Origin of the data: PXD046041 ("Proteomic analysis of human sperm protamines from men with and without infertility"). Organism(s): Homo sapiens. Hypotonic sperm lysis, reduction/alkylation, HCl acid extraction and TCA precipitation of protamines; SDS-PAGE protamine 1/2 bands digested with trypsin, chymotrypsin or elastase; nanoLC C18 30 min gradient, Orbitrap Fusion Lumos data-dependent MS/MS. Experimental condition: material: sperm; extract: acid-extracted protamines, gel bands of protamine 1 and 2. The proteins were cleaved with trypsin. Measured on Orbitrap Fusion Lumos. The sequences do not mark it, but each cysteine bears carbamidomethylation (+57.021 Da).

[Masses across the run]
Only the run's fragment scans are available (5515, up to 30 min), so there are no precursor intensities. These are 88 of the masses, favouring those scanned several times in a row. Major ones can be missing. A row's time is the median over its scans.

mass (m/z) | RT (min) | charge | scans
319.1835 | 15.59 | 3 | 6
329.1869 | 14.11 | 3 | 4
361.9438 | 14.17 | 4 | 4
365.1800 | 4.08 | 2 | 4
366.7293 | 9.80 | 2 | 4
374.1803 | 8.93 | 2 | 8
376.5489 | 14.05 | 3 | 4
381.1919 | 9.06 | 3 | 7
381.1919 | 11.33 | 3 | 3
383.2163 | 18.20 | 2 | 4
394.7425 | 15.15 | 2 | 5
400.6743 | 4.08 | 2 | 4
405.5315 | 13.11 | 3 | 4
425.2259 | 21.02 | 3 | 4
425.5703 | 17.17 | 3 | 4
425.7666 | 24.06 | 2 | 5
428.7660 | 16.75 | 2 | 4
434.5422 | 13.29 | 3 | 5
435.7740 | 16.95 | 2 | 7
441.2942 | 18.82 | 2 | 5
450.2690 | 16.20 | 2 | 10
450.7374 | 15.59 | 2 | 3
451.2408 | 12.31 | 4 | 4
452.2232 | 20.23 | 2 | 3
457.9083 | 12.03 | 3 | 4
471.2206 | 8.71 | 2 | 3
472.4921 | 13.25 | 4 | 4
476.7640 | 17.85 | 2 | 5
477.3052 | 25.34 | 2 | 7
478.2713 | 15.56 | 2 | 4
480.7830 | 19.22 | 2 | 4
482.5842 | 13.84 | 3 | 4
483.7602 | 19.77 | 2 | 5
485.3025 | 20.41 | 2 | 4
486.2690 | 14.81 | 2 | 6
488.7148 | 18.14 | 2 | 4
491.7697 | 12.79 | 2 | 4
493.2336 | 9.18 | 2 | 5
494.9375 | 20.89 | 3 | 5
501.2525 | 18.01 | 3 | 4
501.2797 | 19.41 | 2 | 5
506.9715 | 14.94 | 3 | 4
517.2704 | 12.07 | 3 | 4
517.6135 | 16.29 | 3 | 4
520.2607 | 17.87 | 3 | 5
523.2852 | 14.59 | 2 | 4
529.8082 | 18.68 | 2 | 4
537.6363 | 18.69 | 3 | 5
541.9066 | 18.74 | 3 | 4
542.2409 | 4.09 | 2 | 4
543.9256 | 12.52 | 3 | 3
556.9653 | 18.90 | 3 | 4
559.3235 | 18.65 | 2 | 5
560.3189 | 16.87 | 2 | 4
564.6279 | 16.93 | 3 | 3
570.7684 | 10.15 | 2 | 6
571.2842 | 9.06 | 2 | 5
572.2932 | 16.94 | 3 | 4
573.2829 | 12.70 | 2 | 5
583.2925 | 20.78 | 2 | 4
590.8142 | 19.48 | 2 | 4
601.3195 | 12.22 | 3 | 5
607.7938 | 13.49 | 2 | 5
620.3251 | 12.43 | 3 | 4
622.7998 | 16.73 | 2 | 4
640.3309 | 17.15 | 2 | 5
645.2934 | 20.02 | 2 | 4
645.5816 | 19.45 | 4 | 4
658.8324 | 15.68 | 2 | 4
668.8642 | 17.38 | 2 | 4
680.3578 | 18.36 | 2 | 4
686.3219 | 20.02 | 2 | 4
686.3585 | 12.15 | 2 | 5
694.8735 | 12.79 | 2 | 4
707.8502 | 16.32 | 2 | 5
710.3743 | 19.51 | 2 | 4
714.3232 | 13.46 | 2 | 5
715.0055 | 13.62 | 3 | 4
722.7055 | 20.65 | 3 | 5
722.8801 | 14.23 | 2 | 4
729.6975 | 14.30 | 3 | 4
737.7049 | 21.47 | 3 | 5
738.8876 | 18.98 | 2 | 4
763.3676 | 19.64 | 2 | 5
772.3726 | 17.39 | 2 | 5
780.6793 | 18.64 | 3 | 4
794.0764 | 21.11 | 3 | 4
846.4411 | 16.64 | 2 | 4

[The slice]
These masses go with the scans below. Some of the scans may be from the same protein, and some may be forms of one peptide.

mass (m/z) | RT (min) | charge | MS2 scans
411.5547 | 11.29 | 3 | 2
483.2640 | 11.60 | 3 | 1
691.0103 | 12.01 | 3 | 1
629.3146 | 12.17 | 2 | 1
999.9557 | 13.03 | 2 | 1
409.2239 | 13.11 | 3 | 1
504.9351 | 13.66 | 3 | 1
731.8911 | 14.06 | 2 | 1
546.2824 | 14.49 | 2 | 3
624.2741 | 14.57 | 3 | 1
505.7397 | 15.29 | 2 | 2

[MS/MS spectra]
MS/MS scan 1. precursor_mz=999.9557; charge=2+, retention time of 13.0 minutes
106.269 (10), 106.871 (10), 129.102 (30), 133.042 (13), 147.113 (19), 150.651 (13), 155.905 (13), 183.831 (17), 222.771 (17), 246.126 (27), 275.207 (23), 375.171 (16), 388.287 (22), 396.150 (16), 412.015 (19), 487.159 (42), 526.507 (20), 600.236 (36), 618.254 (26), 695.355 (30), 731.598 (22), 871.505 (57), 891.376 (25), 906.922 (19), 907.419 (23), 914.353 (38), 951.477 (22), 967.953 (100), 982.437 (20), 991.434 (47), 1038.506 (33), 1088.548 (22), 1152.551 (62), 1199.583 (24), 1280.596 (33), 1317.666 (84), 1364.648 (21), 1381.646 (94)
ID: GEGTCITQNSQQCM(+15.99)LKK
Est. probability: 0.99
Peak identities: 129.102 y1-H2O; 133.042 immonium C(cam); 147.113 y1; 275.207 y2; 375.171 internal TCI; 388.287 y3; 487.159 b5-H2O; 600.236 b6-H2O; 618.254 b6; 695.355 y5; 906.922 y15^2+; 907.419 y15^2+ isotope; 951.477 y7; 967.953 parent-CH4SO^2+; 991.434 parent-NH3^2+; 1038.506 y8; 1088.548 y9-CH4SO; 1152.551 y9; 1280.596 y10; 1381.646 y11

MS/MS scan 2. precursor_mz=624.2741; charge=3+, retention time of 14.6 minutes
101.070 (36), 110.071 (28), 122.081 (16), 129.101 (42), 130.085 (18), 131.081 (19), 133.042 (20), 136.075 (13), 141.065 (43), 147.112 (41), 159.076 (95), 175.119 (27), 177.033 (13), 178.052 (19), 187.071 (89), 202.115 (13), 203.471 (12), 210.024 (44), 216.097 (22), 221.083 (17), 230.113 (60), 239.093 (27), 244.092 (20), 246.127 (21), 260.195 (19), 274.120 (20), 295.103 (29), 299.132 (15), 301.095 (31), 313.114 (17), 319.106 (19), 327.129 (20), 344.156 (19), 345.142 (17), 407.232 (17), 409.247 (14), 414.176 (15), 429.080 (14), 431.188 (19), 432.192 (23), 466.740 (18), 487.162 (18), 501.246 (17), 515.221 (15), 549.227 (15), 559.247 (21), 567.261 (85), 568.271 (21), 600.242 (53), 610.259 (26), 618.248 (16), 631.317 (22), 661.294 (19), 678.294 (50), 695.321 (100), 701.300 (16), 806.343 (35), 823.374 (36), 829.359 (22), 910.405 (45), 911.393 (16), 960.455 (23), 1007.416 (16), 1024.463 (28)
Compared with scan 1, this peptide measures about 128.10 Da lighter. Recurring here: that scan's b6 and y1. Moved by the same mass: that scan's y3 to 260.195 (y2 here), y5 to 567.261 (y4 here), y7 to 823.374 (y6 here), y8 to 910.405 (y7 here), y9 to 1024.463 (y8 here).
ID: GEGTCITQNSQQCM(+15.99)LK
Est. probability: 0.99
Peak identities: 101.070 immonium Q; 129.101 y1-H2O; 130.085 y1-NH3; 133.042 immonium C(cam); 147.112 y1; 159.076 a2; 187.071 b2; 216.097 a3; 230.113 internal TQ; 244.092 b3; 246.127 internal CI-CO; 260.195 y2; 274.120 internal CI; 301.095 internal GTC-H2O; 319.106 internal GTC; 327.129 b4-H2O; 344.156 internal TQN; 345.142 b4; 407.232 y3; 431.188 internal TQNS; 432.192 internal GTCI; 487.162 b5-H2O; 567.261 y4; 600.242 b6-H2O; 618.248 b6; 631.317 y5-CH4SO; 678.294 y5-NH3; 695.321 y5; 701.300 b7-H2O; 806.343 y6-NH3; 823.374 y6; 829.359 b8-H2O; 910.405 y7; 960.455 y8-CH4SO; 1007.416 y8-NH3; 1024.463 y8

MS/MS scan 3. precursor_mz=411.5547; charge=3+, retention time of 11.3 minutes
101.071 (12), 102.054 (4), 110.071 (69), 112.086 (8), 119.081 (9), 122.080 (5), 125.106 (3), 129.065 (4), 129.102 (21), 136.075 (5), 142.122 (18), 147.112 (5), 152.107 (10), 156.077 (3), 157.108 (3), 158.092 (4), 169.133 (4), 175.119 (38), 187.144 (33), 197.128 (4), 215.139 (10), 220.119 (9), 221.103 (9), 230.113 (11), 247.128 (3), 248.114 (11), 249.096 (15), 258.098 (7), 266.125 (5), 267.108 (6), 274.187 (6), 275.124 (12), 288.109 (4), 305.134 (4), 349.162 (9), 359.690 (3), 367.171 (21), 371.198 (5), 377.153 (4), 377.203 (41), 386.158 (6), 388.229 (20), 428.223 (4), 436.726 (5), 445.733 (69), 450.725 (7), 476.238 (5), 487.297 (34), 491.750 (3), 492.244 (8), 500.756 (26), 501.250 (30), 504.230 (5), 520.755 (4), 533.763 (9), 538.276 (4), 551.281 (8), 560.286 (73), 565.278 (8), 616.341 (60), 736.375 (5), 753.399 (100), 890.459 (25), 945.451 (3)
ID: LTQHHEVNVR
Est. probability: 0.99
Peak identities: 101.071 immonium Q; 102.054 immonium E; 110.071 immonium H; 112.086 immonium R-NH3; 157.108 y1-H2O; 158.092 y1-NH3; 175.119 y1; 187.144 a2; 197.128 b2-H2O; 215.139 b2; 230.113 internal TQ; 247.128 internal HH-CO; 249.096 internal HE-H2O; 266.125 internal QH; 267.108 internal HE; 274.187 y2; 275.124 internal HH; 349.162 internal TQH-H2O; 367.171 internal TQH; 377.203 y6^2+; 388.229 y3; 436.726 y7-H2O^2+; 445.733 y7^2+; 487.297 y4; 500.756 y8-H2O^2+; 501.250 y8-NH3^2+; 504.230 internal TQHH; 551.281 y9-H2O^2+; 560.286 y9^2+; 616.341 y5; 736.375 y6-NH3; 753.399 y6; 890.459 y7

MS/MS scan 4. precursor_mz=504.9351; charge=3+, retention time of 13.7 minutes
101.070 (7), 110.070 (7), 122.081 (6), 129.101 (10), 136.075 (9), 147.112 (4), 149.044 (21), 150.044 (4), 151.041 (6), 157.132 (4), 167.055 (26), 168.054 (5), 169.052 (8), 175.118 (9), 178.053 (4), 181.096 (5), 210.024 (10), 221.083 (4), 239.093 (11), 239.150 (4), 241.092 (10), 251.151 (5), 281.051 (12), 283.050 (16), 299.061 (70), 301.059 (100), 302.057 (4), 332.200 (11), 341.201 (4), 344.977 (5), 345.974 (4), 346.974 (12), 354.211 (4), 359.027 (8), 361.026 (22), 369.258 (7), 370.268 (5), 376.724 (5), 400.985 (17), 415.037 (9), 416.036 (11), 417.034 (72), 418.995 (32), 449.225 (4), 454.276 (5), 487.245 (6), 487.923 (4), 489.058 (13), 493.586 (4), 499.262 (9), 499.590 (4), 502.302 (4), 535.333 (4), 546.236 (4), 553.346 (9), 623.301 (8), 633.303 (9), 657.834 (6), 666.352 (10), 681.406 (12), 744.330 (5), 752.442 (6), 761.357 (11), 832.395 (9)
ID: VRIPSQAQEYGHK
Est. probability: 0.99
Peak identities: 101.070 immonium Q; 110.070 immonium H; 129.101 y1-H2O; 136.075 immonium Y; 147.112 y1; 239.150 b2-NH3; 332.200 b6-H2O^2+; 369.258 b3; 376.724 b7^2+; 499.262 parent-NH3^3+; 535.333 b5-H2O; 553.346 b5; 633.303 y5; 681.406 b6; 744.330 y6-NH3; 752.442 b7; 761.357 y6; 832.395 y7

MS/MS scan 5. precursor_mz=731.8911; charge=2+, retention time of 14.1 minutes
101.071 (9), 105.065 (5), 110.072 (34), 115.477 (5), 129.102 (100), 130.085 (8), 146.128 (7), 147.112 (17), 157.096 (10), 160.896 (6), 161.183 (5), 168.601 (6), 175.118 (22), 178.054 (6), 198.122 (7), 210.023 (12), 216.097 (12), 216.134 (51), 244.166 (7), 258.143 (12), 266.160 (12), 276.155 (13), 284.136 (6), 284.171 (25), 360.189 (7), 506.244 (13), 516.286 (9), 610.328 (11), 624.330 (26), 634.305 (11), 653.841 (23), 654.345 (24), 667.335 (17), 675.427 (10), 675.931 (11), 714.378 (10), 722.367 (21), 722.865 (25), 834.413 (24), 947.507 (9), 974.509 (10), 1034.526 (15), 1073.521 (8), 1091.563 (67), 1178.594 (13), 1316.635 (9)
ID: GVSKGSISIQTEEK
Est. probability: 0.99
Peak identities: 101.071 immonium Q; 129.102 a2; 130.085 y1-NH3; 147.112 y1; 157.096 b2; 216.134 a3; 258.143 y2-H2O; 276.155 y2; 360.189 internal SKGS; 506.244 y4; 516.286 b6; 610.328 y11^2+; 634.305 y5; 653.841 y12^2+; 654.345 y12^2+ isotope; 834.413 y7; 947.507 y8; 1034.526 y9; 1091.563 y10

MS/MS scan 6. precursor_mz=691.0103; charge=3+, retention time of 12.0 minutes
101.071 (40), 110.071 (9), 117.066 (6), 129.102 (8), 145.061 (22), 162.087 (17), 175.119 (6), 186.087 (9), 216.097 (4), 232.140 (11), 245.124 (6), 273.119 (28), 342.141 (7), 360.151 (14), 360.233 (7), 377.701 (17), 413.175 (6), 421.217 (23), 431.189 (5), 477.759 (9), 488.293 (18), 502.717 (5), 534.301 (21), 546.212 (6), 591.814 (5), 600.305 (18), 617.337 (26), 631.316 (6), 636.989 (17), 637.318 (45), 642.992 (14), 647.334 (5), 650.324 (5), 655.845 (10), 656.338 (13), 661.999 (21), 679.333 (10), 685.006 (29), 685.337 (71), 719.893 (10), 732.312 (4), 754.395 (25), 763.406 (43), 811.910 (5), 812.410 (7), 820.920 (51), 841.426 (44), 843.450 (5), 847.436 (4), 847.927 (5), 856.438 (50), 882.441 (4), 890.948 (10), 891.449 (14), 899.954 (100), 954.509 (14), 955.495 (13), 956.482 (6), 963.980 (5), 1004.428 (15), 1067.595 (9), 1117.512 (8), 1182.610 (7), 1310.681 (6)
ID: SGQSADSKQDLLSHEQKGR
Est. probability: 0.99
Peak identities: 101.071 immonium Q; 110.071 immonium H; 117.066 a2; 145.061 b2; 175.119 y1; 186.087 internal GQ; 216.097 internal QS; 232.140 y2; 245.124 a3; 273.119 b3; 342.141 b4-H2O; 360.151 b4; 360.233 y3; 377.701 y6^2+; 413.175 b5-H2O; 421.217 y7^2+; 431.189 b5; 477.759 y8^2+; 488.293 y4; 502.717 b10^2+; 534.301 y9^2+; 546.212 b6; 591.814 y10^2+; 600.305 y5-NH3; 617.337 y5; 642.992 y17^3+; 647.334 y11-NH3^2+; 655.845 y11^2+; 661.999 y18^3+; 685.006 parent-H2O^3+; 685.337 parent-NH3^3+; 719.893 y12^2+; 754.395 y6; 763.406 y13^2+; 811.910 y14-H2O^2+; 812.410 y14-NH3^2+; 820.920 y14^2+; 841.426 y7; 847.436 y15-H2O^2+; 847.927 y15-NH3^2+; 856.438 y15^2+; 890.948 y16-H2O^2+; 891.449 y16-NH3^2+; 899.954 y16^2+; 954.509 y8; 963.980 y17^2+; 1004.428 b10; 1067.595 y9; 1117.512 b11; 1310.681 y11

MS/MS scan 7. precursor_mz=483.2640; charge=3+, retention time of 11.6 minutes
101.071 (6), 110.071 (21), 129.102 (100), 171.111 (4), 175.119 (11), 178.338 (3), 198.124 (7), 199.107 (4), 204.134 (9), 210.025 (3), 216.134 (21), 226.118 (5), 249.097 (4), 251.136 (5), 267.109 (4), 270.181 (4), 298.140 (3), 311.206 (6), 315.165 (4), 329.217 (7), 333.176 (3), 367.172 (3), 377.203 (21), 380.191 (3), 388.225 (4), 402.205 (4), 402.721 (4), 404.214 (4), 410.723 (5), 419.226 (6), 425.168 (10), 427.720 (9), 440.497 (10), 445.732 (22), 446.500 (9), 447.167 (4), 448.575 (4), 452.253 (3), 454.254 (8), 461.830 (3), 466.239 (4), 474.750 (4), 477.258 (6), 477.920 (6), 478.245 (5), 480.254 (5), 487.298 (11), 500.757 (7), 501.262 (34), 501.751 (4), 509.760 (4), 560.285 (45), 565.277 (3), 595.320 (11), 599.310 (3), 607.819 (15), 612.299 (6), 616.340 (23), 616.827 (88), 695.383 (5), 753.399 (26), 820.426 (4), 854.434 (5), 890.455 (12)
Against scan 3, the neutral mass is about 215.13 Da heavier. Recurring here: scan 3's y3, y4, y5, y6, y6^2+, y7, y7^2+ and y9^2+.
ID: SKLTQHHEVNVR
Est. probability: 0.99
Peak identities: 101.071 immonium Q; 110.071 immonium H; 175.119 y1; 198.124 b2-H2O; 199.107 b2-NH3; 216.134 b2; 249.097 internal HE-H2O; 267.109 internal HE; 311.206 b3-H2O; 329.217 b3; 367.172 internal TQH; 377.203 y6^2+; 388.225 y3; 445.732 y7^2+; 454.254 y11^3+; 477.258 parent-H2O^3+; 480.254 internal LTQH; 487.298 y4; 500.757 y8-H2O^2+; 509.760 y8^2+; 560.285 y9^2+; 599.310 y5-NH3; 607.819 y10-H2O^2+; 616.340 y5; 616.827 y10^2+; 695.383 b6; 753.399 y6; 890.455 y7

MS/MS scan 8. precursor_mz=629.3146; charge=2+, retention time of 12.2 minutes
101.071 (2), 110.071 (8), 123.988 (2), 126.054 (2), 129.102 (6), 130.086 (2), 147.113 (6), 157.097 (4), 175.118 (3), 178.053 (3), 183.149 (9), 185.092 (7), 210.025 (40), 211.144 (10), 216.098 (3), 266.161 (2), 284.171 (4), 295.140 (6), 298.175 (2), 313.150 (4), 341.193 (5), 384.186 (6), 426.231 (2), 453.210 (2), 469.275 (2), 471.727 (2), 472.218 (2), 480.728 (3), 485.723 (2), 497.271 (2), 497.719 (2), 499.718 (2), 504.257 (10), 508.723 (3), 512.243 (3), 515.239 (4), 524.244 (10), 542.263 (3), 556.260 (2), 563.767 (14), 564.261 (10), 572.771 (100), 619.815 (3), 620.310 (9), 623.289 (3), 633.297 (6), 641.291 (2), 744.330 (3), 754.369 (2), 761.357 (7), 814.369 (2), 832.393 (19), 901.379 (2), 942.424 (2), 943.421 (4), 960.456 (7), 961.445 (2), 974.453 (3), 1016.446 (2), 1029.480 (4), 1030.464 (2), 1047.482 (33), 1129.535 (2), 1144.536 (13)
Compared with scan 4, this peptide measures about 255.17 Da lighter. Shared peaks include that scan's y1, y5, y6 and y7. Shifted by that mass: scan 4's b5 to 298.175 (b3 here), b6 to 426.231 (b4 here), b7 to 497.271 (b5 here).
ID: IPSQAQEYGHK
Est. probability: 0.99
Peak identities: 101.071 immonium Q; 110.071 immonium H; 129.102 y1-H2O; 130.086 y1-NH3; 147.113 y1; 157.097 internal PS-CO; 183.149 a2; 185.092 internal PS; 211.144 b2; 216.098 internal SQ; 266.161 y2-H2O; 284.171 y2; 295.140 internal PSQ-H2O; 298.175 b3; 313.150 internal PSQ; 341.193 y3; 384.186 internal PSQA; 426.231 b4; 469.275 a5; 471.727 y8-H2O^2+; 472.218 y8-NH3^2+; 480.728 y8^2+; 497.271 b5; 504.257 y4; 512.243 internal PSQAQ; 515.239 y9-H2O^2+; 524.244 y9^2+; 556.260 b10^2+; 563.767 y10-H2O^2+; 564.261 y10-NH3^2+; 572.771 y10^2+; 620.310 parent-H2O^2+; 633.297 y5; 641.291 internal PSQAQE; 744.330 y6-NH3; 754.369 b7; 761.357 y6; 832.393 y7; 943.421 y8-NH3; 960.456 y8; 974.453 b9; 1029.480 y9-H2O; 1030.464 y9-NH3; 1047.482 y9; 1144.536 y10

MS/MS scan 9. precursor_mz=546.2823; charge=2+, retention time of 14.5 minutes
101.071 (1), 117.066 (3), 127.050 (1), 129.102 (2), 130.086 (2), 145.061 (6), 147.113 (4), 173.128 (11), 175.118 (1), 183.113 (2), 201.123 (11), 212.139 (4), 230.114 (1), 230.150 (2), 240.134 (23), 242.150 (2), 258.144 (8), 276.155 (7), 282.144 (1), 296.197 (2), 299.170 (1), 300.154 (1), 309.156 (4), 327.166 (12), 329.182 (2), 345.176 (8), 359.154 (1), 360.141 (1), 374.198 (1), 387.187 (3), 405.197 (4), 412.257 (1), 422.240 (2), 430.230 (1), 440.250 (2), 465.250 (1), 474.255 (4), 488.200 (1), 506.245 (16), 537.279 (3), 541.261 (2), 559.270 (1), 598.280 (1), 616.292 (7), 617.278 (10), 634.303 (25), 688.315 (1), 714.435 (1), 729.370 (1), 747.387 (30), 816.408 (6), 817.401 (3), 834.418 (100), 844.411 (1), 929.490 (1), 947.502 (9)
Against scan 5, the neutral mass is about 371.22 Da lighter. The peaks in common include scan 5's y1, y2, y4, y5, y7 and y8.
ID: GSISIQTEEK
Est. probability: 0.99
Peak identities: 101.071 immonium Q; 117.066 a2; 127.050 b2-H2O; 129.102 y1-H2O; 130.086 y1-NH3; 145.061 b2; 147.113 y1; 173.128 internal SI-CO; 183.113 internal SI-H2O; 201.123 internal SI; 230.114 internal QT; 230.150 a3; 240.134 b3-H2O; 242.150 internal IQ; 258.144 b3; 276.155 y2; 327.166 b4-H2O; 329.182 internal SIQ; 345.176 b4; 359.154 internal QTE; 360.141 internal TEE; 374.198 y6^2+; 387.187 y3-H2O; 405.197 y3; 430.230 internal SIQT; 440.250 b5-H2O; 465.250 y8-H2O^2+; 474.255 y8^2+; 488.200 internal QTEE; 506.245 y4; 537.279 parent-H2O^2+; 616.292 y5-H2O; 617.278 y5-NH3; 634.303 y5; 729.370 y6-H2O; 747.387 y6; 816.408 b8; 834.418 y7; 929.490 y8-H2O; 947.502 y8

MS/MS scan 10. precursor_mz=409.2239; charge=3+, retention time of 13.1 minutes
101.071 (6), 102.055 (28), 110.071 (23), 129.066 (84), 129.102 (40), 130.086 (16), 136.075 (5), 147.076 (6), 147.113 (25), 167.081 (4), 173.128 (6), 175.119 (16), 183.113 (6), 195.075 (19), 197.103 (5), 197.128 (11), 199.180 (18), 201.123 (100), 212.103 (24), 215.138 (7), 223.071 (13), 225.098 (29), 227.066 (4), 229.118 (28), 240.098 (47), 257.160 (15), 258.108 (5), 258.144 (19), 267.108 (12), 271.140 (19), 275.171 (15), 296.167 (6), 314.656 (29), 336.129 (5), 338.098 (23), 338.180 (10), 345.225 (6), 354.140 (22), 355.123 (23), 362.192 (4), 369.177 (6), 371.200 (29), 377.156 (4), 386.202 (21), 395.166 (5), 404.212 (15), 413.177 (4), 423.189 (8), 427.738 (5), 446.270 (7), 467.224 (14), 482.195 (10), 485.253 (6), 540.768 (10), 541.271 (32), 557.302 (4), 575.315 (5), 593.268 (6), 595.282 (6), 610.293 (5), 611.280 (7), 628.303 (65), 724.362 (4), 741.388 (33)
ID: KQDLLSHEQK
Est. probability: 0.99
Peak identities: 101.071 immonium Q; 102.055 immonium E; 110.071 immonium H; 129.102 y1-H2O; 130.086 y1-NH3; 147.113 y1; 257.160 b2; 258.144 y2-NH3; 271.140 y4^2+; 275.171 y2; 314.656 y5^2+; 336.129 internal SHE-H2O; 338.180 internal LSH; 354.140 internal SHE; 362.192 y6-H2O^2+; 371.200 y6^2+; 377.156 internal HEQ-H2O; 386.202 y3-H2O; 395.166 internal HEQ; 404.212 y3; 427.738 y7^2+; 467.224 internal LSHE; 482.195 internal SHEQ; 485.253 y8^2+; 540.768 y9-NH3^2+; 541.271 y4; 610.293 y5-H2O; 611.280 y5-NH3; 628.303 y5; 724.362 y6-NH3; 741.388 y6

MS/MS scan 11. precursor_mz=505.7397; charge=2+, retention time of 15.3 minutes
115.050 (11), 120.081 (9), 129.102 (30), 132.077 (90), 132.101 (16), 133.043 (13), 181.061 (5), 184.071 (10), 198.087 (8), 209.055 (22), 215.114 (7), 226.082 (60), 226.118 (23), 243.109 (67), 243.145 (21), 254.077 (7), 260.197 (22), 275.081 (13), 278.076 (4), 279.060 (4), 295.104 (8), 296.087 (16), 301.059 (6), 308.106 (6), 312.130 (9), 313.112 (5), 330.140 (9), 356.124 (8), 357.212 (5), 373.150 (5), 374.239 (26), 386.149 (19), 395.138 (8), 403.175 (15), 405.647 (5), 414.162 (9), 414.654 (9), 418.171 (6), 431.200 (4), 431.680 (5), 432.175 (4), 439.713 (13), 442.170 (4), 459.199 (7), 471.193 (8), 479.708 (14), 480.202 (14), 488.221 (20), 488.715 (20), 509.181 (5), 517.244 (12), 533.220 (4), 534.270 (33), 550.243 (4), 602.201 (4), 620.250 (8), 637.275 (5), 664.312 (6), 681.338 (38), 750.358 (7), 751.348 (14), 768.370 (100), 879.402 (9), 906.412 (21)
ID: NQSFCNKI
Est. probability: 0.99
Peak identities: 120.081 immonium F; 132.101 y1; 133.043 immonium C(cam); 215.114 a2; 226.082 b2-NH3; 243.109 b2; 243.145 internal NK; 260.197 y2; 275.081 internal CN; 308.106 internal FC; 312.130 b3-H2O; 313.112 b3-NH3; 330.140 b3; 357.212 y3-NH3; 374.239 y3; 395.138 internal SFC; 403.175 internal CNK; 431.680 b7-NH3^2+; 439.713 y7-H2O^2+; 459.199 b4-H2O; 509.181 internal SFCN; 517.244 y4-NH3; 534.270 y4; 550.243 internal FCNK; 664.312 y5-NH3; 681.338 y5; 750.358 y6-H2O; 751.348 y6-NH3; 768.370 y6; 879.402 y7-NH3

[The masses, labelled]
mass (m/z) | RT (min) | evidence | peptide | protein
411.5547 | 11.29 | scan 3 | LTQHHEVNVR | H1-6
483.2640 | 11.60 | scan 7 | SKLTQHHEVNVR | H1-6
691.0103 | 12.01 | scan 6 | SGQSADSKQDLLSHEQKGR | SEMG2
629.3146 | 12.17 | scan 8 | IPSQAQEYGHK | SEMG2
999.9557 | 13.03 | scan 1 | GEGTCITQNSQQCM(+15.99)LKK | ACRV1
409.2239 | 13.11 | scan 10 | KQDLLSHEQK | SEMG2
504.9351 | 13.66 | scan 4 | VRIPSQAQEYGHK | SEMG2
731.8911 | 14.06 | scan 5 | GVSKGSISIQTEEK | SEMG2
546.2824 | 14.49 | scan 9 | GSISIQTEEK | SEMG2
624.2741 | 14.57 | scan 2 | GEGTCITQNSQQCM(+15.99)LK | ACRV1
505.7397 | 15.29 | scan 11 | NQSFCNKI | ACRV1

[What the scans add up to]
- Scans 1, 2 and 11: 3 peptides of Acrosomal protein SP-10 (ACRV1, P26436). These scans cover residues 205-221 and 258-265 of its 265 residues.
- Scans 3 and 7: 2 peptides of Histone H1t (H1-6, P22492). These scans cover residues 190-201 of its 207 residues.
- Scans 4, 5, 6, 8, 9 and 10: 6 peptides of Semenogelin-2 (SEMG2, Q02383). These scans cover residues 312-321, 390-402, 428-441 and 527-545 of its 582 residues.